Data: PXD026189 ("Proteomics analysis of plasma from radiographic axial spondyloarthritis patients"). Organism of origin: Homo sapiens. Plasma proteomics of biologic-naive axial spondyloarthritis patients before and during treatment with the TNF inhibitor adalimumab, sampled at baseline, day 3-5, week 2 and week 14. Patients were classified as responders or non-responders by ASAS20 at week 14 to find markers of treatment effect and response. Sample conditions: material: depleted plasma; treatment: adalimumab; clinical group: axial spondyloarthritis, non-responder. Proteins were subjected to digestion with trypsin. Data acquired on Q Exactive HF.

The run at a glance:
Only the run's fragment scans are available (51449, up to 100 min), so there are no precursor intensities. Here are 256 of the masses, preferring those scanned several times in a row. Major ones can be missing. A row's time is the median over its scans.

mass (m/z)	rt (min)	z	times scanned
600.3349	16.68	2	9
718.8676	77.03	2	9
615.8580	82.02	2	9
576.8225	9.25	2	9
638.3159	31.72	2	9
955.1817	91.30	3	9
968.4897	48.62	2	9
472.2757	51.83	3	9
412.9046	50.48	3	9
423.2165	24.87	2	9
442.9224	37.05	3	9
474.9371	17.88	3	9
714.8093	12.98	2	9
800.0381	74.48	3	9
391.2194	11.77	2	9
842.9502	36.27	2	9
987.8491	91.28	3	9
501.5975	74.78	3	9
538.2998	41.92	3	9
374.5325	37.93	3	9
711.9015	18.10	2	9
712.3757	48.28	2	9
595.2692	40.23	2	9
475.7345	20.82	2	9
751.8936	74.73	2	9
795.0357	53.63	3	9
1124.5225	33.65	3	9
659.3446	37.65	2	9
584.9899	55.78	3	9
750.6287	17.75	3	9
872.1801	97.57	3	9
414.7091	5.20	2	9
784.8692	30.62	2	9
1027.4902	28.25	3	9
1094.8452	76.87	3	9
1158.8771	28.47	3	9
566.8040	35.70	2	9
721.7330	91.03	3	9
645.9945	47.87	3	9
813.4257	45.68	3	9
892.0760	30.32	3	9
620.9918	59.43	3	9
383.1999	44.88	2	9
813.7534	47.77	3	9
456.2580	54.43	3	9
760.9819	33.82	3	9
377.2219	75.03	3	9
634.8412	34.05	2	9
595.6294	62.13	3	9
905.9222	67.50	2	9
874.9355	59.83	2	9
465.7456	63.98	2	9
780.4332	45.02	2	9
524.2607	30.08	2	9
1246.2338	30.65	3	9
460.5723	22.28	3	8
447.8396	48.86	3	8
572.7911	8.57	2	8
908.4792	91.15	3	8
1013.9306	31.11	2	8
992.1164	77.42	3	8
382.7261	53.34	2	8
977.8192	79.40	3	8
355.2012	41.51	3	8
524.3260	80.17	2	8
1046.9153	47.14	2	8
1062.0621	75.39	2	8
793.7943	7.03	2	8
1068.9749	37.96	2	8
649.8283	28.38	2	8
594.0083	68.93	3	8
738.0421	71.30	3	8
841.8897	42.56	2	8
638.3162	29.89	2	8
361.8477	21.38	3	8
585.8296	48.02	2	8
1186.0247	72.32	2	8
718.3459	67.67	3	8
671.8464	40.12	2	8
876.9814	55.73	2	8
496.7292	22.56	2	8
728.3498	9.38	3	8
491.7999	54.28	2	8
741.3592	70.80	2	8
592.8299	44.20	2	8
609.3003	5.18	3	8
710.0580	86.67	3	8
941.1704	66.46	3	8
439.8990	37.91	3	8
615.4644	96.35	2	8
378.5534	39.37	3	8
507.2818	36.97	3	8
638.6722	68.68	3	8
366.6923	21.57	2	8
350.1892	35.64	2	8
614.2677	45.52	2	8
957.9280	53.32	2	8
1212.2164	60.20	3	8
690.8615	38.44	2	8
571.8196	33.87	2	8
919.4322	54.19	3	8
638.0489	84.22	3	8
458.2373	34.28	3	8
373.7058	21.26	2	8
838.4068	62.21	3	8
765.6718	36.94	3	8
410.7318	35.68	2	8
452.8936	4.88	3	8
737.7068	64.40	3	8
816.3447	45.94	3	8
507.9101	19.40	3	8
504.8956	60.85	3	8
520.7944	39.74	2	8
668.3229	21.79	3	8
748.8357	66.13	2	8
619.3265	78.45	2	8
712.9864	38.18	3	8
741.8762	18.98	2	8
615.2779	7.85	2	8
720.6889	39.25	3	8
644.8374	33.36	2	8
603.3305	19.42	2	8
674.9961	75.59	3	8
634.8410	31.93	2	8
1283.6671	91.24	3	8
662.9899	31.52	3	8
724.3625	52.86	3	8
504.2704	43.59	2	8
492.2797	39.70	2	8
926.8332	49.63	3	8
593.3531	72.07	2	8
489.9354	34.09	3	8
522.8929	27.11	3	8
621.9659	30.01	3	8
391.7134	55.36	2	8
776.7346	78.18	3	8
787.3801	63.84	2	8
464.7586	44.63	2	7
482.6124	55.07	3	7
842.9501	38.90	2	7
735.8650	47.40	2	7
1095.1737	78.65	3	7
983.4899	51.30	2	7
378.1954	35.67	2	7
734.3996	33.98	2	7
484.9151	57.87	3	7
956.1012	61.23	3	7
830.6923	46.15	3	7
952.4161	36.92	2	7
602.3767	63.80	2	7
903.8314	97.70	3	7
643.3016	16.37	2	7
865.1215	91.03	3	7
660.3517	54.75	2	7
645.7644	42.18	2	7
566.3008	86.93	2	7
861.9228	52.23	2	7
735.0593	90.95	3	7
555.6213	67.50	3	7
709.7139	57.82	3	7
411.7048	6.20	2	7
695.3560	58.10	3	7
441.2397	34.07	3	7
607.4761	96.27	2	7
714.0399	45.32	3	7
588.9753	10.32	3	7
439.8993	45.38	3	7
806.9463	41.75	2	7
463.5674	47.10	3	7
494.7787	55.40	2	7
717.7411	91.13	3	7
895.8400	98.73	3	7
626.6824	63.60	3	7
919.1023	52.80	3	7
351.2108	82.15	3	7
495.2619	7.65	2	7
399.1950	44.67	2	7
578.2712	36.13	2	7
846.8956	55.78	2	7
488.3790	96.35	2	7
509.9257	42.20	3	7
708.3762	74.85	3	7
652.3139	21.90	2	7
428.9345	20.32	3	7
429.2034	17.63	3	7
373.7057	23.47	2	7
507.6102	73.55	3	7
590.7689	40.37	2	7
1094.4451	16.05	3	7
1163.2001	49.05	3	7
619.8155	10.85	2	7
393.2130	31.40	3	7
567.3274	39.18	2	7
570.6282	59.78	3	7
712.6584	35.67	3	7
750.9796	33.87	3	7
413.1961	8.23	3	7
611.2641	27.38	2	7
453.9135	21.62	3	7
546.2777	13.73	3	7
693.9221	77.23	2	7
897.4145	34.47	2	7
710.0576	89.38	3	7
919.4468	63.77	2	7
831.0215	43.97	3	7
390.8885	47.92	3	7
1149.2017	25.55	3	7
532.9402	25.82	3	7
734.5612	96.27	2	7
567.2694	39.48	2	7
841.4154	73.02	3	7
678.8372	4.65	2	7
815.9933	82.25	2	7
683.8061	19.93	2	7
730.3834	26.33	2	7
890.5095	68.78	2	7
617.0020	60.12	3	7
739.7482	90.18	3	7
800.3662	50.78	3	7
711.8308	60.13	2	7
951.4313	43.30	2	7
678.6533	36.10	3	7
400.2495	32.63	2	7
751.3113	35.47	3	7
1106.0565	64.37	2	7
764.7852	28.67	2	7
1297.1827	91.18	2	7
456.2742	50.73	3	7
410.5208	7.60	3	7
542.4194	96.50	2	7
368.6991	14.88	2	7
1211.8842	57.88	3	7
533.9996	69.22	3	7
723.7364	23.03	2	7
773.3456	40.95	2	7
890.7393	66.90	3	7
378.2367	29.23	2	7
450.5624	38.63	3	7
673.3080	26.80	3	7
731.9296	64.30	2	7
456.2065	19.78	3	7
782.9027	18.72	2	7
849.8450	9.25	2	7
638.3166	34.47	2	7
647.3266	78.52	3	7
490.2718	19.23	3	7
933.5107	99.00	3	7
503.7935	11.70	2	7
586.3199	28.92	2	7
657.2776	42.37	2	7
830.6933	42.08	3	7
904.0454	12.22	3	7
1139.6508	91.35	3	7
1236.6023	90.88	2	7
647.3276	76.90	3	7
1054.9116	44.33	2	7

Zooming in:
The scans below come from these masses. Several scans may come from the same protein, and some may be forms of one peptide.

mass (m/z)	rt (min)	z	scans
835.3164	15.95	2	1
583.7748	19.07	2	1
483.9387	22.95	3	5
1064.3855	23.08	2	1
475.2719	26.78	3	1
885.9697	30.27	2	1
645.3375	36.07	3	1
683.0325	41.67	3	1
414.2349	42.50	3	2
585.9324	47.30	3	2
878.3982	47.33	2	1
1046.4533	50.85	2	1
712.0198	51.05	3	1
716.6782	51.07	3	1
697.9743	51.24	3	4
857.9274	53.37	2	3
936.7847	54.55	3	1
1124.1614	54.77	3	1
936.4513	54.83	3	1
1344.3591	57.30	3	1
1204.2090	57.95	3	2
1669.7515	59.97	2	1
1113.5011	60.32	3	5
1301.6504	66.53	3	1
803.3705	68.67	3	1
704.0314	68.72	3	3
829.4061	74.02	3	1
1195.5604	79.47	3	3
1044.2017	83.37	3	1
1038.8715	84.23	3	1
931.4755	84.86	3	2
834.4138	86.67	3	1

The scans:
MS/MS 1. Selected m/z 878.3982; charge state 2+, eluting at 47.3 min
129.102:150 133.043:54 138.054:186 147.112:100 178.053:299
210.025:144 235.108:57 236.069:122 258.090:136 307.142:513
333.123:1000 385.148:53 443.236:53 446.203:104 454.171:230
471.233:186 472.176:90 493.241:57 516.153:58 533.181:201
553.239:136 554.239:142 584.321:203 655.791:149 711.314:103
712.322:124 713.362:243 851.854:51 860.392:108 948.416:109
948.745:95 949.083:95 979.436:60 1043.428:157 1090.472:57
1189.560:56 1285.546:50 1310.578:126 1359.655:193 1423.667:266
Top hit: SFVHLEPM[+15.9949]SHELPC[+57.0215]G
Probability: 0.95
Could also be: none close
From: Alpha-2-macroglobulin (A2M, P01023)
Peak assignments: 133.043 [immonium C(cam)], 235.108 [b2], 236.069 [y2], 258.090 [int PC[+57.0215]], 333.123 [y3], 446.203 [y4], 471.233 [b4], 584.321 [b5], 655.791 [b11^2], 711.314 [int PM[+15.9949]SHEL], 712.322 [y6], 713.362 [b6], 979.436 [y9-64], 1043.428 [y9], 1285.546 [y11], 1310.578 [b11], 1423.667 [b12]

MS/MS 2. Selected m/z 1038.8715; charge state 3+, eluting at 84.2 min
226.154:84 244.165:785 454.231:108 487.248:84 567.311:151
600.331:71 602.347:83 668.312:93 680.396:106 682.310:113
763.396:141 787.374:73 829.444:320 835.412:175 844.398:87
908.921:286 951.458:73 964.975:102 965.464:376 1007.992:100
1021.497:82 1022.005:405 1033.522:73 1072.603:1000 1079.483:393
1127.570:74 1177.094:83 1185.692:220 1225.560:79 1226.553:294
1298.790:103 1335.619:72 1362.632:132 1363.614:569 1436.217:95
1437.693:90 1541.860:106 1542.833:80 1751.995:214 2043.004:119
Top hit: FRVVSMDEN[+0.9840]FHPLNELIPLVYIQDPK
Probability: 0.98
Could also be: none close
From: Alpha-2-macroglobulin (A2M, P01023)
Peak assignments: 226.154 [y2-18], 244.165 [y2], 454.231 [int PLNE], 487.248 [y4], 567.311 [int PLNEL], 600.331 [y5], 680.396 [int PLNELI], 682.310 [b11^2], 763.396 [y6], 787.374 [b13^2], 835.412 [b7], 844.398 [b14^2], 908.921 [b15^2], 965.464 [b16^2], 1022.005 [b17^2], 1072.603 [y9], 1079.483 [b9], 1185.692 [y10], 1226.553 [b10], 1335.619 [a11], 1363.614 [b11], 1436.217 [b24^2], 1541.860 [y13], 1751.995 [y15], 2043.004 [b17]

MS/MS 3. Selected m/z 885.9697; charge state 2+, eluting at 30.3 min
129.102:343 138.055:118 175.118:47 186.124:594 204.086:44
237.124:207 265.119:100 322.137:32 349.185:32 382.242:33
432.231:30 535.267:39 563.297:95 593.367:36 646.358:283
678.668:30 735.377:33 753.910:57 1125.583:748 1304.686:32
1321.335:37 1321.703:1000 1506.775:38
Top hit: TYGKPVPGHVTVSIC[+57.0215]R
Probability: 0.90
Could also be: none close
From: Alpha-2-macroglobulin (A2M, P01023)
Peak assignments: 175.118 [y1], 186.124 [int GK], 237.124 [a2], 265.119 [b2], 322.137 [b3], 349.185 [int YGK], 382.242 [int GKPV], 432.231 [b4-18], 535.267 [y4], 563.297 [y10^2], 646.358 [b6], 735.377 [y6], 753.910 [y14^2], 1125.583 [y10], 1304.686 [y12-17], 1321.703 [y12]

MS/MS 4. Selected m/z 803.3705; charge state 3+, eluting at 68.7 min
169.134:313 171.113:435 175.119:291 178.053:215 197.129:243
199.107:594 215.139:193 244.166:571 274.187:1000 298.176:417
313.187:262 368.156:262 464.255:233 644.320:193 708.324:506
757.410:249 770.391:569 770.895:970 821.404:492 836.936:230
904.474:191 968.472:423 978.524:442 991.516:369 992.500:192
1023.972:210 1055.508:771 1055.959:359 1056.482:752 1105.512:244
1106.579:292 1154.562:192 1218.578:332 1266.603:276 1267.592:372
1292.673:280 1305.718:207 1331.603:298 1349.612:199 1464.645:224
Top hit: TPVSSTNEKDMYSFLEDM[+15.9949]GLK
Probability: 0.99
Could also be: none close
From: Alpha-2-macroglobulin (A2M, P01023)
Peak assignments: 171.113 [a2], 199.107 [b2], 298.176 [b3], 464.255 [y4], 644.320 [y6-64], 708.324 [y6], 757.410 [y7-64], 821.404 [y7], 904.474 [y8-64], 968.472 [y8], 991.516 [y9-64], 1023.972 [y18-64^2], 1055.508 [y9], 1055.959 [y18^2], 1105.512 [y19^2], 1218.578 [y10], 1331.603 [y11-18], 1349.612 [y11], 1464.645 [y12]

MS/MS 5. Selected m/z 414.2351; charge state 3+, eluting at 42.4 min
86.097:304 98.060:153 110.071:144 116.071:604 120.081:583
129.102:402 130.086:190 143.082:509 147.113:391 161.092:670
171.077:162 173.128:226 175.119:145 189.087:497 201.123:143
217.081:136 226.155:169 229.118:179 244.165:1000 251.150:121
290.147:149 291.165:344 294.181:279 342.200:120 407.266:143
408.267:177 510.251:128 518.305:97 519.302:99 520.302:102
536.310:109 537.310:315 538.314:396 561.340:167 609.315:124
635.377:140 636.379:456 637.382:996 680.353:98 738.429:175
Top hit: VLHC[+57.0215]VAFAVPK
Probability: 0.99
Could also be: none close
From: Alpha-2-macroglobulin (A2M, P01023)
Peak assignments: 86.097 [immonium L/I], 110.071 [immonium H], 120.081 [immonium F], 129.102 [y1-18], 130.086 [y1-17], 147.113 [y1], 226.155 [y2-18], 244.165 [y2], 510.251 [b4], 561.340 [y5], 609.315 [b5], 680.353 [b6]

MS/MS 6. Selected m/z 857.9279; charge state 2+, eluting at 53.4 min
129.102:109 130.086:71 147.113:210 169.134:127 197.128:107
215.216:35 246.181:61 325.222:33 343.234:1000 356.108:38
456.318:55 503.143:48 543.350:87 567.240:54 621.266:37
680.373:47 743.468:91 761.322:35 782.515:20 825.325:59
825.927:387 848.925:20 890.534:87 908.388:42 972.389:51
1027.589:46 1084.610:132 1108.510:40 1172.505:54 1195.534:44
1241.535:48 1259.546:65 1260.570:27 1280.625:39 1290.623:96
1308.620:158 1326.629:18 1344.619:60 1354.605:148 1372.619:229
Top hit: [-17.0265]-QEDM[+15.9949]KGHFSISIPVK
Probability: 0.99
Could also be: none close
From: Alpha-2-macroglobulin (A2M, P01023)
Peak assignments: 129.102 [y1-18], 130.086 [y1-17], 147.113 [y1], 169.134 [int PV-28], 197.128 [int PV], 246.181 [y2], 325.222 [y3-18], 343.234 [y3], 356.108 [b3], 456.318 [y4], 503.143 [b4], 543.350 [y5], 567.240 [b5-64], 621.266 [b11-18^2], 680.373 [y12^2], 743.468 [y7], 761.322 [b7-64], 825.325 [b7], 825.927 [prec-64^2], 848.925 [prec-18^2], 890.534 [y8], 908.388 [b8-64], 972.389 [b8], 1027.589 [y9], 1084.610 [y10], 1108.510 [b10-64], 1172.505 [b10], 1195.534 [b11-64], 1241.535 [b11-18], 1259.546 [b11], 1308.620 [b12-64], 1344.619 [a12], 1354.605 [b12-18], 1372.619 [b12]

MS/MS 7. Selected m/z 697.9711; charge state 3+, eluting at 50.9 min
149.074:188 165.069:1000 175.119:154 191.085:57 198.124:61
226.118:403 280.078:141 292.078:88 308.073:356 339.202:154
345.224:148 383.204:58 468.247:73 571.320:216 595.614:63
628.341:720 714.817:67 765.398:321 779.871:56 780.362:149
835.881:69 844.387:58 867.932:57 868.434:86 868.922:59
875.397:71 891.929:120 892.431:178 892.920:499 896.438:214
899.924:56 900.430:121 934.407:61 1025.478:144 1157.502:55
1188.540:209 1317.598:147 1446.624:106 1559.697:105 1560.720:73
Top hit: M[+15.9949]C[+57.0215]PQLQ[+0.9840]Q[+0.9840]YEMHGPEGLR
Probability: 0.90
Could also be: M[+15.9949]C[+57.0215]PQ[+0.9840]LQQ[+0.9840]YEMHGPEGLR 0.05
From: Alpha-2-macroglobulin (A2M, P01023)
Peak assignments (top candidate): 175.119 [y1], 198.124 [int PQ-28], 226.118 [int PQ], 280.078 [a2], 308.073 [b2], 339.202 [int PQL], 345.224 [y3], 383.204 [y7^2], 468.247 [int PQLQ[+0.9840]], 571.320 [y5], 595.614 [y15^3], 628.341 [y6], 714.817 [y12-18^2], 765.398 [y7], 780.362 [y13^2], 835.881 [y14-17^2], 844.387 [y14^2], 892.920 [y15^2], 896.438 [y8], 1025.478 [y9], 1188.540 [y10], 1317.598 [y11], 1446.624 [y12], 1559.697 [y13]

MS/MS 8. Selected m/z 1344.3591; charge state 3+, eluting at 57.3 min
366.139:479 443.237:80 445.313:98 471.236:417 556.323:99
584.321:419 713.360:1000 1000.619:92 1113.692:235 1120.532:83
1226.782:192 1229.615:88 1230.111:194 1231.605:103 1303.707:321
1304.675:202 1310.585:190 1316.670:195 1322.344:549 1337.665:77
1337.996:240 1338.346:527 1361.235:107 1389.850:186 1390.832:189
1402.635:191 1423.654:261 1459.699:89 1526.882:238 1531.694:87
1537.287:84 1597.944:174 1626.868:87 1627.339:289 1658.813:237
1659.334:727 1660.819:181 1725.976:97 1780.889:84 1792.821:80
Top hit: SFVHLEPM[+15.9949]SHELPC[+57.0215]GHTQTVQAHYILNGGTLLGLKK with an M+2 precursor
Probability: 0.65
Could also be: SFVHLEPM[+15.9949]SHELPC[+57.0215]GHTQ[+0.9840]TVQAHYILNGGTLLGLKK with an M+1 precursor 0.15
From: Alpha-2-macroglobulin (A2M, P01023), if the peptide is right
Peak assignments (top candidate): 443.237 [a4], 445.313 [y4], 471.236 [b4], 556.323 [a5], 584.321 [b5], 713.360 [b6], 1000.619 [y10], 1113.692 [y11], 1226.782 [y12], 1303.707 [y24^2], 1310.585 [b11], 1337.665 [prec-18^3], 1337.996 [prec-17^3], 1389.850 [y13], 1423.654 [b12], 1526.882 [y14], 1597.944 [y15], 1725.976 [y16]

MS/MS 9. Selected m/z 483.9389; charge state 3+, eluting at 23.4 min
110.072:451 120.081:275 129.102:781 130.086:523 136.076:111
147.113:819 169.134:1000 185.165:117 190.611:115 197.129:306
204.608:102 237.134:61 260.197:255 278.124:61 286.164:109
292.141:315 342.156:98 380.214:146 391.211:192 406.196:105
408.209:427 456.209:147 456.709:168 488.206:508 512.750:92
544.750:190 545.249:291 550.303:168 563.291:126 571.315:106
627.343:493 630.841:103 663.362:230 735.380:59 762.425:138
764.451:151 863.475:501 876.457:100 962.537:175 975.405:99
Top hit: PVPGHVTVSIC[+57.0215]RK
Probability: 0.99
Could also be: none close
From: Alpha-2-macroglobulin (A2M, P01023)
Peak assignments: 110.072 [immonium H], 129.102 [y1-18], 130.086 [y1-17], 147.113 [y1], 169.134 [a2], 197.129 [b2], 237.134 [int HV], 292.141 [int PGH], 391.211 [int VPGH], 550.303 [y9^2], 627.343 [y11^2], 663.362 [y5], 762.425 [y6], 863.475 [y7], 962.537 [y8]

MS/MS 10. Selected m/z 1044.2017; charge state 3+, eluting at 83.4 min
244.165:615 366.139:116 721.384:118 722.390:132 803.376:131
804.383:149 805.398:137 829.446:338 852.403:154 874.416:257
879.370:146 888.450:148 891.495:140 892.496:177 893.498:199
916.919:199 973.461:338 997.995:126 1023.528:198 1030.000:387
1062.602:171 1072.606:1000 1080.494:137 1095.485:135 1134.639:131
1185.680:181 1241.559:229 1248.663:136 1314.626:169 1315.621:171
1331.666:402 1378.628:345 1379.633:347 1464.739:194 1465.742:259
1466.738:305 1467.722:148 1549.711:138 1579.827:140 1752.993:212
Compared with scan 2, the neutral mass is about 15.99 Da heavier. Shared peaks include that scan's y2, y9 and y10. Moved by the same mass, divided by the ion's charge: scan 2's b14^2 to 852.403, b15^2 to 916.919, b16^2 to 973.461, b17^2 to 1030.000.
Top hit: FRVVSM[+15.9949]DENFHPLN[+0.9840]ELIPLVYIQDPK
Probability: 0.85
Could also be: none close
From: Alpha-2-macroglobulin (A2M, P01023)
Peak assignments: 244.165 [y2], 852.403 [b14^2], 916.919 [b15^2], 973.461 [b16^2], 1030.000 [b17^2], 1072.606 [y9], 1185.680 [y10], 1241.559 [b10], 1314.626 [b11-64], 1315.621 [b11-64+i], 1378.628 [b11], 1379.633 [b11+i], 1752.993 [y15]

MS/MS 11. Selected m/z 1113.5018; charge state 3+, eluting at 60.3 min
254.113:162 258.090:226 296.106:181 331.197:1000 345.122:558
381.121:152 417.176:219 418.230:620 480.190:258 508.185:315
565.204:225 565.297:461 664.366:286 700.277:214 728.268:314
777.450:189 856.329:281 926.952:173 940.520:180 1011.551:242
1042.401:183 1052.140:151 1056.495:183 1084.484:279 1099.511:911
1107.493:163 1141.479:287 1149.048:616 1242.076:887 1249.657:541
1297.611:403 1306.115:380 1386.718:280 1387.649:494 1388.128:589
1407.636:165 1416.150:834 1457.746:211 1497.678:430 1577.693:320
Top hit: SPC[+57.0215]YGYQWVSEEHEEAHHTAYLVFSPSK
Probability: 0.99
Could also be: none close
From: Alpha-2-macroglobulin (A2M, P01023)
Peak assignments: 258.090 [int PC[+57.0215]], 331.197 [y3], 345.122 [b3], 381.121 [int C[+57.0215]YG], 418.230 [y4], 480.190 [a4], 508.185 [b4], 565.204 [b5], 565.297 [y5], 664.366 [y6], 700.277 [a6], 728.268 [b6], 777.450 [y7], 856.329 [b7], 926.952 [y16^2], 940.520 [y8], 1011.551 [y9], 1042.401 [b8], 1052.140 [y26^3], 1084.484 [y27^3], 1099.511 [y19^2], 1107.493 [prec-18^3], 1141.479 [b9], 1149.048 [y20^2], 1242.076 [y21^2], 1249.657 [y11], 1297.611 [y22-17^2], 1306.115 [y22^2], 1386.718 [y12], 1387.649 [y23^2], 1407.636 [y24-17^2], 1416.150 [y24^2], 1457.746 [y13], 1497.678 [y25^2], 1577.693 [y26^2]

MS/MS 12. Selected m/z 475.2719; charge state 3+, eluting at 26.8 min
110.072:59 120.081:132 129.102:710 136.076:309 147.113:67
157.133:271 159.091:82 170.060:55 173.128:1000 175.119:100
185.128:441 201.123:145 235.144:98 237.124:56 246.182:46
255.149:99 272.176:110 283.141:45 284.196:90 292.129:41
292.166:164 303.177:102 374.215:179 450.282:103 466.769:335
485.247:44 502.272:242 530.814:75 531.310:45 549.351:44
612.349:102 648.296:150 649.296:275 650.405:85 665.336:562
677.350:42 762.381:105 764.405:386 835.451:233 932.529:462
Top hit: SIYKPGQTVKFR
Probability: 0.99
Could also be: none close
From: Alpha-2-macroglobulin (A2M, P01023)
Peak assignments: 120.081 [immonium F], 136.076 [immonium Y], 173.128 [a2], 175.119 [y1], 201.123 [b2], 283.141 [int PGQ], 450.282 [y3], 466.769 [y8^2], 530.814 [y9^2], 549.351 [y4], 612.349 [y10^2], 932.529 [y8]
Likely co-fragmented peptide: LAVYQAGAR, charge 2, m/z 474.77; its peaks: 185.128 [b2], 284.196 [b3], 303.177 [y3], 374.215 [y4], 502.272 [y5], 665.336 [y6], 764.405 [y7]

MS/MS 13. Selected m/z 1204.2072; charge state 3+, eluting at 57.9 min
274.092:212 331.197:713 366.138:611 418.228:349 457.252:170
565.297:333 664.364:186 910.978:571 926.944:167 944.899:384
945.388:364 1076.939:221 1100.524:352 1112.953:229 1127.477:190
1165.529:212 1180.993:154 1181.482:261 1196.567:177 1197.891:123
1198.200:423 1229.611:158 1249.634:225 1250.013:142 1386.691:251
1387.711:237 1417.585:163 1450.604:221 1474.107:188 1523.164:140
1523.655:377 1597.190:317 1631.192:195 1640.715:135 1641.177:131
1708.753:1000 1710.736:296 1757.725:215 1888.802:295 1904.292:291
Top hit: DRSPC[+57.0215]YGYQ[+0.9840]WVSEEHEEAHHTAYLVFSPSK
Probability: 0.30
Could also be: DRSPC[+57.0215]YGYQWVSEEHEEAHHTAYLVFSPSK with an M+1 precursor 0.25
From: Alpha-2-macroglobulin (A2M, P01023), if the peptide is right
Peak assignments (top candidate): 331.197 [y3], 418.228 [y4], 565.297 [y5], 664.364 [y6], 926.944 [y16^2], 1112.953 [b18^2], 1181.482 [b19^2], 1198.200 [prec-18^3], 1249.634 [y11], 1250.013 [b20^2], 1386.691 [y12], 1417.585 [b23^2], 1474.107 [b24^2], 1523.655 [b25^2], 1597.190 [b26^2], 1640.715 [b27^2]

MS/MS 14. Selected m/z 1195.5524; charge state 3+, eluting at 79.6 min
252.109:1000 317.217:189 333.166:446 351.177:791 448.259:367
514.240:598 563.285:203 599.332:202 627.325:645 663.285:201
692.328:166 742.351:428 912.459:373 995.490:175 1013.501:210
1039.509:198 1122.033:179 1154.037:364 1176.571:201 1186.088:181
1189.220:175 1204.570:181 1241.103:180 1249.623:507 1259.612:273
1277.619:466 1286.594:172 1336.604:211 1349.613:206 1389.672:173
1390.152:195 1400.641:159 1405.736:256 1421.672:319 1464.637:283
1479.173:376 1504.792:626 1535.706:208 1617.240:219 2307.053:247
Top hit: HNVYIN[+0.9840]GITYTPVSSTNEKDM[+15.9949]YSFLEDMGLK with an M+1 precursor
Probability: 0.90
Could also be: none close
From: Alpha-2-macroglobulin (A2M, P01023)
Peak assignments: 252.109 [b2], 317.217 [y3], 333.166 [b3-18], 351.177 [b3], 448.259 [y4], 514.240 [b4], 563.285 [y5], 599.332 [a5], 627.325 [b5], 692.328 [y6], 742.351 [b6], 912.459 [b8], 995.490 [b9-18], 1013.501 [b9], 1039.509 [y9], 1122.033 [y20-64^2], 1154.037 [y20^2], 1176.571 [b10], 1189.220 [prec-18^3], 1249.623 [a11], 1259.612 [b11-18], 1277.619 [b11], 1336.604 [y23^2], 1349.613 [y11], 1400.641 [y12-64], 1421.672 [y25^2], 1464.637 [y12], 1479.173 [y26^2], 1535.706 [y27^2], 1617.240 [y28^2], 2307.053 [y20]

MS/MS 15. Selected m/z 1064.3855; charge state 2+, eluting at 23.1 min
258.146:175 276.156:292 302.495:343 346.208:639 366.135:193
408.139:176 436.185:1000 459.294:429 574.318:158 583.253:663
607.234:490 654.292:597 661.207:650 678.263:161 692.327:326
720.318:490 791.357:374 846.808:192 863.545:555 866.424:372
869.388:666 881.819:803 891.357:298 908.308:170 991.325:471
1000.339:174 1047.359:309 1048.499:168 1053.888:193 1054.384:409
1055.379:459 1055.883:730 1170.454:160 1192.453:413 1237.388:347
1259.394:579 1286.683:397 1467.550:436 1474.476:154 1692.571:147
Top hit: none found

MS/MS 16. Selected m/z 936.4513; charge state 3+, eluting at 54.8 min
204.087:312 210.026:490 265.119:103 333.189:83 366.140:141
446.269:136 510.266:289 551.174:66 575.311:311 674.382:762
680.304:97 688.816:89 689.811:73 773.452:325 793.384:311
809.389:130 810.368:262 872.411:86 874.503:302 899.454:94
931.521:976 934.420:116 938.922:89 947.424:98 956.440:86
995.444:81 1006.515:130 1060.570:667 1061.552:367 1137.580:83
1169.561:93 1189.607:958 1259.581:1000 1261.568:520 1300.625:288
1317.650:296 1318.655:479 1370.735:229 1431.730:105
Top hit: EYEM[+15.9949]KLHTEAQIQ[+0.9840]EEGTVVELTGR
Probability: 0.75
Could also be: EYEM[+15.9949]KLHTEAQIQEEGTVVELTGR with an M+1 precursor 0.15
From: Alpha-2-macroglobulin (A2M, P01023)
Peak assignments (top candidate): 265.119 [a2], 333.189 [y3], 446.269 [y4], 551.174 [b4-18], 575.311 [y5], 674.382 [y6], 680.304 [b11-17^2], 688.816 [b11^2], 773.452 [y7], 810.368 [b6], 874.503 [y8], 931.521 [y9], 938.922 [b15^2], 947.424 [b7], 1060.570 [y10], 1189.607 [y11], 1300.625 [y12-18], 1318.655 [y12], 1431.730 [y13]

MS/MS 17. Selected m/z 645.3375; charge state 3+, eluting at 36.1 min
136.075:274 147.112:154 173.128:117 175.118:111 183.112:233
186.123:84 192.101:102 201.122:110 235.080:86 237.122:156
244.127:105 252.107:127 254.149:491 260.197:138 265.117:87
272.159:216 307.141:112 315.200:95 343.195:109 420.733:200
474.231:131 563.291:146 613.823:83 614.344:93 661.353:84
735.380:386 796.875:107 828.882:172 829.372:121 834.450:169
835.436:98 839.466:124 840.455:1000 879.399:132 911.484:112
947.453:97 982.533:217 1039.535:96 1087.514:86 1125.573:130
Compared with scan 3, this peptide measures about 163.07 Da heavier. The peaks in common include that scan's y1, y6, y10 and y10^2. Shifted by that mass, divided by the ion's charge: scan 3's y14^2 to 835.436 (y15^2 here).
Top hit: YTYGKPVPGHVTVSIC[+57.0215]R
Probability: 0.90
Could also be: none close
From: Alpha-2-macroglobulin (A2M, P01023)
Peak assignments: 136.075 [immonium Y], 175.118 [y1], 237.122 [a2], 254.149 [int VPG], 265.117 [b2], 563.291 [y10^2], 661.353 [y12^2], 735.380 [y6], 834.450 [y7], 835.436 [y15^2], 1125.573 [y10]

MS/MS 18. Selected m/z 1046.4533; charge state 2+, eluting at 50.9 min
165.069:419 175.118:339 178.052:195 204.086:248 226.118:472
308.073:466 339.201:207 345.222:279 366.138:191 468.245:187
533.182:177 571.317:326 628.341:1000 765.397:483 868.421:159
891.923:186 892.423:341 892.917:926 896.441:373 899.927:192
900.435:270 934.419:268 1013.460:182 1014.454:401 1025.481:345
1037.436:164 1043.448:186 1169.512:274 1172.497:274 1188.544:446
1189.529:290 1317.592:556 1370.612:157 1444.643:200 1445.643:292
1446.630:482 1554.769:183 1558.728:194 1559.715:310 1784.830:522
Same neutral mass as scan 7, at another charge and at about the same time. Shared peaks include that scan's y7, y8, y9, y10, y11, y12, y13 and y15^2.
Top hit: M[+15.9949]C[+57.0215]PQLQ[+0.9840]Q[+0.9840]YEMHGPEGLR
Probability: 0.95
Could also be: none close
From: Alpha-2-macroglobulin (A2M, P01023)
Peak assignments: 175.118 [y1], 226.118 [int PQ], 308.073 [b2], 339.201 [int PQL], 345.222 [y3], 468.245 [int PQLQ[+0.9840]], 533.182 [b4], 571.317 [y5], 628.341 [y6], 765.397 [y7], 892.917 [y15^2], 896.441 [y8], 1014.454 [prec-64^2], 1025.481 [y9], 1037.436 [prec-18^2], 1188.544 [y10], 1317.592 [y11], 1446.630 [y12], 1559.715 [y13], 1784.830 [y15]

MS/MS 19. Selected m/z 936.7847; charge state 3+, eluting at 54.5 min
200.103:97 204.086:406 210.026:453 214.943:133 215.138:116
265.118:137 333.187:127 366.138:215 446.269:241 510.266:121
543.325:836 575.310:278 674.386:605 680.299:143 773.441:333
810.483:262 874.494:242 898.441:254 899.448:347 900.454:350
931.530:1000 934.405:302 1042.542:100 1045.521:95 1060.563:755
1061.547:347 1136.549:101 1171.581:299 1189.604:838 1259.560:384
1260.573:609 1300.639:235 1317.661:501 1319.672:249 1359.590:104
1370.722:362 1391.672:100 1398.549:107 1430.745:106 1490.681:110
Top hit: EYEM[+15.9949]KLHTEAQ[+0.9840]IQEEGTVVELTGR with an M+1 precursor
Probability: 0.90
Could also be: none close
From: Alpha-2-macroglobulin (A2M, P01023)
Peak assignments: 215.138 [int LT], 265.118 [a2], 333.187 [y3], 446.269 [y4], 575.310 [y5], 674.386 [y6], 680.299 [b11-18^2], 773.441 [y7], 874.494 [y8], 931.530 [y9], 1042.542 [y10-18], 1060.563 [y10], 1171.581 [y11-18], 1189.604 [y11], 1300.639 [y12-17], 1317.661 [y12], 1359.590 [b11-18], 1430.745 [y13], 1490.681 [b12]

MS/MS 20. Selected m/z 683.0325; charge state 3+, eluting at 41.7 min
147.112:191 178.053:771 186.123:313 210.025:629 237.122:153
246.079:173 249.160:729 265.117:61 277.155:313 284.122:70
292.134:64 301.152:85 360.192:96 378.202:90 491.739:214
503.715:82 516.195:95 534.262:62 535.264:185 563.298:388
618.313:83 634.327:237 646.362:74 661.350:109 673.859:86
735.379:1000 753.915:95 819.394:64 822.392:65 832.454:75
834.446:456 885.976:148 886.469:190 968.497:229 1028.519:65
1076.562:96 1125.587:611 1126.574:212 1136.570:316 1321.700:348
Compared with scan 17, the neutral mass is about 113.09 Da heavier. Shared peaks include scan 17's y6, y7, y10, y10^2 and y12^2. Shifted by that mass: that scan's b2 to 378.202 (b3 here).
Top hit: LYTYGKPVPGHVTVSIC[+57.0215]R
Probability: 0.99
Could also be: none close
From: Alpha-2-macroglobulin (A2M, P01023)
Peak assignments: 186.123 [int GK], 237.122 [int YT-28], 249.160 [a2], 265.117 [int YT], 277.155 [b2], 360.192 [b3-18], 378.202 [b3], 535.264 [y4], 563.298 [y10^2], 634.327 [y5], 661.350 [y12^2], 735.379 [y6], 753.915 [y14^2], 834.446 [y7], 885.976 [y16^2], 1028.519 [y9], 1076.562 [b10], 1125.587 [y10], 1321.700 [y12]

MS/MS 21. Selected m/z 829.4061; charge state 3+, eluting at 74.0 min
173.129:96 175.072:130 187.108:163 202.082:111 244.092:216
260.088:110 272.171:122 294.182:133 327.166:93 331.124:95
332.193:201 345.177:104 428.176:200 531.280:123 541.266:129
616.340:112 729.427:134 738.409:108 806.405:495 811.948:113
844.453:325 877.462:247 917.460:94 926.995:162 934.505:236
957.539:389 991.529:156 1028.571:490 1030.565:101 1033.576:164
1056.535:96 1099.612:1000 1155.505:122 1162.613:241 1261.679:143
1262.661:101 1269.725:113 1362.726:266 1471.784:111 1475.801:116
Top hit: SSSNEEVMFLTVQ[+0.9840]VKGPTQEFK
Probability: 0.99
Could also be: none close
From: Alpha-2-macroglobulin (A2M, P01023)
Peak assignments: 175.072 [b2], 244.092 [b3-18], 294.182 [y2], 327.166 [int PTQ], 331.124 [int SNE], 738.409 [y13^2], 806.405 [y7], 811.948 [y14^2], 877.462 [y15^2], 917.460 [y8-17], 926.995 [y16^2], 934.505 [y8], 991.529 [y17^2], 1033.576 [y9], 1162.613 [y10], 1261.679 [y11], 1362.726 [y12], 1475.801 [y13]

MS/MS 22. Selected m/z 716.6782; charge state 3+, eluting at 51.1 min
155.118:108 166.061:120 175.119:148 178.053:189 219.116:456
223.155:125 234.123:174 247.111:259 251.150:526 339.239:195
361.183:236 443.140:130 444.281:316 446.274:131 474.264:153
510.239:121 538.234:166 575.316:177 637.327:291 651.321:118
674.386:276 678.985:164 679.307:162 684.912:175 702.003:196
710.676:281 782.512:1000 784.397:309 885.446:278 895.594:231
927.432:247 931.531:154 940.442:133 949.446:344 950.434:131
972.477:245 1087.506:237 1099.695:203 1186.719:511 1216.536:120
Top hit: LHTEAQIQEEGTVVELTGR with a calcium ion in place of two protons (+37.947 Da); the site is not settled
Probability: 0.40
Could also be: none close
From: Alpha-2-macroglobulin (A2M, P01023), if the peptide is right
Peak assignments: 175.119 [y1], 223.155 [a2], 251.150 [b2], 446.274 [y4], 575.316 [y5], 674.386 [y6], 678.985 [y18^3], 710.676 [prec-18^3], 931.531 [y9], 940.442 [y17-18^2], 949.446 [y17^2], 950.434 [b17-17^2]

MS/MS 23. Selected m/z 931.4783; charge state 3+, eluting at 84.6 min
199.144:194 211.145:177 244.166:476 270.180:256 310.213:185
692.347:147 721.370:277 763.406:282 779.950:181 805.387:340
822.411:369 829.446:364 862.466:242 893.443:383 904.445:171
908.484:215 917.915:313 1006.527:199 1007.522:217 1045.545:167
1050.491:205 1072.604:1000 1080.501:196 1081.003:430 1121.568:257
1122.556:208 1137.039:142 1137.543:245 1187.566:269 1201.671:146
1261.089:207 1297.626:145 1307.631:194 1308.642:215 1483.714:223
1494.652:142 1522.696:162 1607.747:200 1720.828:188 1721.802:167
Top hit: VVSMD[-18.0106]ENFHPLNELIPLVYIQDPK
Probability: 0.10
Could also be: VVSMDENFHPLNE[-18.0106]LIPLVYIQDPK 0.10; VVS[-18.0106]MDENFHPLNELIPLVYIQDPK 0.10; VVSMDE[-18.0106]NFHPLNELIPLVYIQDPK 0.10
From: Alpha-2-macroglobulin (A2M, P01023), if the peptide is right
Peak assignments (top candidate): 199.144 [b2], 244.166 [y2], 310.213 [int PLV], 763.406 [y6], 862.466 [y7], 1006.527 [b18-18^2], 1072.604 [y9], 1494.652 [b13], 1607.747 [b14], 1720.828 [b15]

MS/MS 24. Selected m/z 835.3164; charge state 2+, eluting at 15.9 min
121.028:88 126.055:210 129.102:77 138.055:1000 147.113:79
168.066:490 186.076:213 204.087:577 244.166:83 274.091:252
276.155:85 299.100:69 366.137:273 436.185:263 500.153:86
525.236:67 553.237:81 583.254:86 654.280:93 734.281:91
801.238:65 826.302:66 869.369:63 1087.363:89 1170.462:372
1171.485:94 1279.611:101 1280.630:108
Top hit: SDC[+57.0215]HGEDSQAFC[+57.0215]EK
Probability: 0.99
Could also be: none close
From: Alpha-2-macroglobulin (A2M, P01023)
Peak assignments: 129.102 [y1-18], 147.113 [y1], 276.155 [y2], 436.185 [y3], 500.153 [b4], 583.254 [y4], 654.280 [y5], 734.281 [y12^2], 801.238 [b7], 826.302 [prec-18^2], 869.369 [y7], 1087.363 [b10], 1170.462 [y10]

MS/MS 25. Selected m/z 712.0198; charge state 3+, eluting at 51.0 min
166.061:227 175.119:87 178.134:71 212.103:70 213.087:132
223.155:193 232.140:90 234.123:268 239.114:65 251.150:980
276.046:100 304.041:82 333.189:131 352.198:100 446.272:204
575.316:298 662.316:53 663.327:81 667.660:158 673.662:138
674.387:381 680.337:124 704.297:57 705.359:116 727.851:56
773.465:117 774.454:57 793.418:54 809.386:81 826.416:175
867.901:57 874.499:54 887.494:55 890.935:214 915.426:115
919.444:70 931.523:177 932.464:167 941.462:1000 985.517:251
Top hit: LHTEAQIQEEGTVVELTGR with an aluminium ion in place of three protons (+23.958 Da); the site is not settled
Probability: 0.90
Could also be: none close
From: Alpha-2-macroglobulin (A2M, P01023)
Peak assignments: 175.119 [y1], 223.155 [a2], 232.140 [y2], 239.114 [int HT], 251.150 [b2], 333.189 [y3], 352.198 [b3], 446.272 [y4], 575.316 [y5], 674.387 [y6], 680.337 [b6], 727.851 [y13^2], 793.418 [b7], 874.499 [y8], 931.523 [y9]

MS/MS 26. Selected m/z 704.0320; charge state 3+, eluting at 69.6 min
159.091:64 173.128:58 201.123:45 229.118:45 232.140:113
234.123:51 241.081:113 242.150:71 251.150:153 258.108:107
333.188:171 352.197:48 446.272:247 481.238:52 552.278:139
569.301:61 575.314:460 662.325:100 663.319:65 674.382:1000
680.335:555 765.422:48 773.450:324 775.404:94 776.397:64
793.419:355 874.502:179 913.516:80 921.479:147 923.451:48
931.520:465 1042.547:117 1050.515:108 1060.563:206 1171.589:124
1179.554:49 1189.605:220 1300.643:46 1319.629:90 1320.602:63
Compared with scan 25, this peptide measures about 23.96 Da lighter. Recurring here: scan 25's b7, y2, y3, y4, y5, y6, y8 and y9.
Top hit: LHTEAQIQEEGTVVELTGR
Probability: 0.99
Could also be: none close
From: Alpha-2-macroglobulin (A2M, P01023)
Peak assignments: 173.128 [int TV-28], 201.123 [int TV], 229.118 [int VE], 232.140 [y2], 242.150 [int QI], 251.150 [b2], 258.108 [int QE], 333.188 [y3], 352.197 [b3], 446.272 [y4], 481.238 [b4], 552.278 [b5], 575.314 [y5], 662.325 [b6-18], 674.382 [y6], 680.335 [b6], 765.422 [a7], 773.450 [y7], 775.404 [b7-18], 776.397 [b7-17], 793.419 [b7], 874.502 [y8], 913.516 [y9-18], 921.479 [b8], 931.520 [y9], 1042.547 [y10-18], 1050.515 [b9], 1060.563 [y10], 1171.589 [y11-18], 1179.554 [b10], 1189.605 [y11], 1300.643 [y12-17], 1319.629 [b12-18], 1320.602 [b12-17]

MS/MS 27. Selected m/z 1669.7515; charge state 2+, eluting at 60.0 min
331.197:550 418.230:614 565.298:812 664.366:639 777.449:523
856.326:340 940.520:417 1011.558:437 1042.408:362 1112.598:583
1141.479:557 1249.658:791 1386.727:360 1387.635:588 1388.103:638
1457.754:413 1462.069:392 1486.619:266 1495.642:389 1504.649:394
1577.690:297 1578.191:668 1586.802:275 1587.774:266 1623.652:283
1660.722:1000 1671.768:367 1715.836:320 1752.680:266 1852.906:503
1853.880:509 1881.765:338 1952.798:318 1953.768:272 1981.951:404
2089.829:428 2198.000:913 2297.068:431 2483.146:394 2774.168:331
Same neutral mass as scan 11, at another charge and at about the same time. Shared peaks include that scan's y7, y8, y9, y11, y12, y13, y23^2 and y26^2.
Top hit: SPC[+57.0215]YGYQWVSEEHEEAHHTAYLVFSPSK
Probability: 0.99
Could also be: none close
From: Alpha-2-macroglobulin (A2M, P01023)
Peak assignments: 331.197 [y3], 418.230 [y4], 565.298 [y5], 664.366 [y6], 777.449 [y7], 856.326 [b7], 940.520 [y8], 1011.558 [y9], 1042.408 [b8], 1112.598 [y10], 1141.479 [b9], 1249.658 [y11], 1386.727 [y12], 1387.635 [y23^2], 1457.754 [y13], 1486.619 [b12], 1495.642 [b25-18^2], 1504.649 [b25^2], 1577.690 [y26^2], 1578.191 [y26^2+i], 1586.802 [y14], 1623.652 [b13], 1660.722 [prec-18^2], 1715.836 [y15], 1752.680 [b14], 1852.906 [y16], 1881.765 [b15], 1952.798 [b16], 1981.951 [y17], 2089.829 [b17], 2198.000 [y19], 2297.068 [y20], 2483.146 [y21], 2774.168 [b23]

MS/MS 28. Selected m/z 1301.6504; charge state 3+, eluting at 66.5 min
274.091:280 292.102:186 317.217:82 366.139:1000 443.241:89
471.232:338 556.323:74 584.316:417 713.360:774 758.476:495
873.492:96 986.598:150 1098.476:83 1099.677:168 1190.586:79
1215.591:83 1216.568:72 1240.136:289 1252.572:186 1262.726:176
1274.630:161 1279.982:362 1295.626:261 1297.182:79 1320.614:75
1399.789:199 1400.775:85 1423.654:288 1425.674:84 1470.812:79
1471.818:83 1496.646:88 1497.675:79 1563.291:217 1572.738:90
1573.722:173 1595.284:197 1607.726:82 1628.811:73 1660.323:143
Top hit: SFVHLEPM[+15.9949]SHELPC[+57.0215]GHTQTVQAHYILN[+0.9840]GGTLLGLK with an M+1 precursor
Probability: 0.90
Could also be: none close
From: Alpha-2-macroglobulin (A2M, P01023)
Peak assignments: 317.217 [y3], 443.241 [a4], 471.232 [b4], 556.323 [a5], 584.316 [b5], 713.360 [b6], 758.476 [y8], 873.492 [y9], 986.598 [y10], 1099.677 [y11], 1216.568 [b21^2], 1240.136 [y23^2], 1262.726 [y12], 1279.982 [prec-64^3], 1295.626 [prec-17^3], 1320.614 [b23^2], 1399.789 [y13], 1423.654 [b12], 1470.812 [y14], 1471.818 [y14+i], 1563.291 [y29-64^2], 1572.738 [b27^2], 1595.284 [y29^2]

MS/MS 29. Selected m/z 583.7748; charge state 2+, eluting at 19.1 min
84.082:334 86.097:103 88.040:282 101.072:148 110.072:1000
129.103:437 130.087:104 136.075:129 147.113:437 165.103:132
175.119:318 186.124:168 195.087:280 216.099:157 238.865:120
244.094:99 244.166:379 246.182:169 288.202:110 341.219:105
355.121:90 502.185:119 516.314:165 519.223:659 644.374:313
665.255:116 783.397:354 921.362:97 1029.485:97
Top hit: HGC[+57.0215]FYQQVK
Probability: 0.99
Could also be: none close
From: Alpha-2-macroglobulin (A2M, P01023)
Peak assignments: 84.082 [immonium K-17], 101.072 [immonium Q], 110.072 [immonium H], 129.103 [y1-18], 130.087 [y1-17], 136.075 [immonium Y], 147.113 [y1], 195.087 [b2], 246.182 [y2], 355.121 [b3], 502.185 [b4], 665.255 [b5], 921.362 [b7], 1029.485 [y8]

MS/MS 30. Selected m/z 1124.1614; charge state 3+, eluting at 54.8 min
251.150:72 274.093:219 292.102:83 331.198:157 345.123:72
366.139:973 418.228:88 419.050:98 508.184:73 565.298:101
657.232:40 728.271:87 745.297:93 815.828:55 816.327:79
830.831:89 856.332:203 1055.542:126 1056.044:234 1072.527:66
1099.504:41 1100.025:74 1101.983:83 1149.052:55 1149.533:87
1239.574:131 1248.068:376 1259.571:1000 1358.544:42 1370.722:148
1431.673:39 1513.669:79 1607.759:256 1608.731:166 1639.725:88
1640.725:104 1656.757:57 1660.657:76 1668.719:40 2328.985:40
Top hit: SPC[+57.0215]YGYQW[+31.9898]VSEEHEEAHHTAYLVFSPSK
Probability: 0.40
Could also be: none close
From: Alpha-2-macroglobulin (A2M, P01023), if the peptide is right
Peak assignments: 331.198 [y3], 345.123 [b3], 418.228 [y4], 508.184 [b4], 565.298 [y5], 728.271 [b6], 856.332 [b7], 1099.504 [y19^2], 1149.052 [y20^2], 1513.669 [y25^2]

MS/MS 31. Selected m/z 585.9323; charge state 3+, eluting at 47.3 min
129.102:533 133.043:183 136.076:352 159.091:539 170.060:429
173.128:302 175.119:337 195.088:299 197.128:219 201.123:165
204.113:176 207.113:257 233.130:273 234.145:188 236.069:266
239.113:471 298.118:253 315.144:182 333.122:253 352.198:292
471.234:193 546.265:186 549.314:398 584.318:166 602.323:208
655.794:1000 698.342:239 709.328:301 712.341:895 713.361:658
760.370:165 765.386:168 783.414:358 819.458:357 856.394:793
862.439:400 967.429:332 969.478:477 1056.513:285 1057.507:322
The same neutral mass as scan 1, at another charge and at about the same time. Shared peaks include scan 1's b4, b5, b6, b11^2, y2 and y3.
Top hit: SFVHLEPM[+15.9949]SHELPC[+57.0215]G
Probability: 0.85
Could also be: none close
From: Alpha-2-macroglobulin (A2M, P01023)
Peak assignments: 133.043 [immonium C(cam)], 207.113 [a2], 236.069 [y2], 333.122 [y3], 471.234 [b4], 584.318 [b5], 655.794 [b11^2], 712.341 [b12^2], 713.361 [b6]

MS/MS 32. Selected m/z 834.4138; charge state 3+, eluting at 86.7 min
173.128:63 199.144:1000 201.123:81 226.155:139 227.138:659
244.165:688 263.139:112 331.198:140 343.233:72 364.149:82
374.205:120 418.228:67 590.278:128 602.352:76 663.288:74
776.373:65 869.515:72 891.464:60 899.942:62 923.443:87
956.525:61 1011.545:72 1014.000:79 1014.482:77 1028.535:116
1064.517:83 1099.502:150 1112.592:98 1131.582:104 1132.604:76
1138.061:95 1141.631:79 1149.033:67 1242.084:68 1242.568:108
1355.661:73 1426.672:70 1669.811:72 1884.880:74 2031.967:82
Top hit: [+26.0157]-SLFTDLEAENDVLHC[+57.0215]VAFAVPK
Probability: 0.85
Could also be: none close
From: Alpha-2-macroglobulin (A2M, P01023)
Peak assignments: 199.144 [a2], 226.155 [y2-18], 227.138 [b2], 244.165 [y2], 343.233 [y3], 364.149 [int FTD], 374.205 [b3], 590.278 [b5], 891.464 [y8], 899.942 [y16^2], 1014.000 [y18^2], 1014.482 [b9-18], 1028.535 [y9], 1064.517 [y19^2], 1138.061 [y20^2], 1141.631 [y10], 1669.811 [y15]

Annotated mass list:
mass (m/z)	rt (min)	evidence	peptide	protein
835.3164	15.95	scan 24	SDC[+57.0215]HGEDSQAFC[+57.0215]EK	A2M
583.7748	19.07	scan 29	HGC[+57.0215]FYQQVK	A2M
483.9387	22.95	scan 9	PVPGHVTVSIC[+57.0215]RK	A2M
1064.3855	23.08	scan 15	no label	-
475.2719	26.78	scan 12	SIYKPGQTVKFR	A2M
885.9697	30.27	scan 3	TYGKPVPGHVTVSIC[+57.0215]R	A2M
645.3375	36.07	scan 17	YTYGKPVPGHVTVSIC[+57.0215]R	A2M
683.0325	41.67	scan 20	LYTYGKPVPGHVTVSIC[+57.0215]R	A2M
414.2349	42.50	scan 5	VLHC[+57.0215]VAFAVPK	A2M
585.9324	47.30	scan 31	SFVHLEPM[+15.9949]SHELPC[+57.0215]G	A2M
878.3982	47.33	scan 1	SFVHLEPM[+15.9949]SHELPC[+57.0215]G	A2M
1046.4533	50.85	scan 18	M[+15.9949]C[+57.0215]PQLQ[+0.9840]Q[+0.9840]YEMHGPEGLR	A2M
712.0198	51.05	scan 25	LHTEAQIQEEGTVVELTGR with an aluminium ion in place of three protons (+23.958 Da); the site is not settled	A2M
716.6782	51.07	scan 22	LHTEAQIQEEGTVVELTGR plus a calcium ion in place of two protons (+37.947 Da), site not determined (only a guess)	A2M, if the peptide is right
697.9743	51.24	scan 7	M[+15.9949]C[+57.0215]PQLQ[+0.9840]Q[+0.9840]YEMHGPEGLR (site uncertain)	A2M
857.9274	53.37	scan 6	[-17.0265]-QEDM[+15.9949]KGHFSISIPVK	A2M
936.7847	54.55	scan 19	EYEM[+15.9949]KLHTEAQ[+0.9840]IQEEGTVVELTGR with an M+1 precursor	A2M
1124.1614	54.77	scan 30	SPC[+57.0215]YGYQW[+31.9898]VSEEHEEAHHTAYLVFSPSK (only a guess)	A2M, if the peptide is right
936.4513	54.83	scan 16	EYEM[+15.9949]KLHTEAQIQ[+0.9840]EEGTVVELTGR (uncertain)	A2M
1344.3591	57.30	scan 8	SFVHLEPM[+15.9949]SHELPC[+57.0215]GHTQTVQAHYILNGGTLLGLKK with an M+2 precursor (uncertain)	A2M, if the peptide is right
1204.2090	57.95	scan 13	DRSPC[+57.0215]YGYQ[+0.9840]WVSEEHEEAHHTAYLVFSPSK (only a guess)	A2M, if the peptide is right
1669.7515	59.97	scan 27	SPC[+57.0215]YGYQWVSEEHEEAHHTAYLVFSPSK	A2M
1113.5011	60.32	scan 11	SPC[+57.0215]YGYQWVSEEHEEAHHTAYLVFSPSK	A2M
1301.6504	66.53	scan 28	SFVHLEPM[+15.9949]SHELPC[+57.0215]GHTQTVQAHYILN[+0.9840]GGTLLGLK with an M+1 precursor	A2M
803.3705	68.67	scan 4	TPVSSTNEKDMYSFLEDM[+15.9949]GLK	A2M
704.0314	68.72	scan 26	LHTEAQIQEEGTVVELTGR	A2M
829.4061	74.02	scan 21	SSSNEEVMFLTVQ[+0.9840]VKGPTQEFK	A2M
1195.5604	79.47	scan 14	HNVYIN[+0.9840]GITYTPVSSTNEKDM[+15.9949]YSFLEDMGLK with an M+1 precursor	A2M
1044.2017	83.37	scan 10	FRVVSM[+15.9949]DENFHPLN[+0.9840]ELIPLVYIQDPK	A2M
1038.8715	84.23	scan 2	FRVVSMDEN[+0.9840]FHPLNELIPLVYIQDPK	A2M
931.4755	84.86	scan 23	VVSMD[-18.0106]ENFHPLNELIPLVYIQDPK (only a guess)	A2M, if the peptide is right
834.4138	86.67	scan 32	[+26.0157]-SLFTDLEAENDVLHC[+57.0215]VAFAVPK	A2M

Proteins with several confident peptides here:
- Scans 1, 2, 3, 4, 5, 6, 7, 9, 10, 11, 12, 14, 16, 17, 18, 19, 20, 21, 24, 25, 26, 27, 28, 29, 31 and 32: 20 peptides of Alpha-2-macroglobulin (A2M, P01023). These scans cover residues 72-115, 136-171, 253-271, 276-289, 297-305, 315-338, 429-491, 517-531, 646-676 and 688-704 of its 1474 residues. Scans 8, 13, 22, 23 and 30 may belong here too.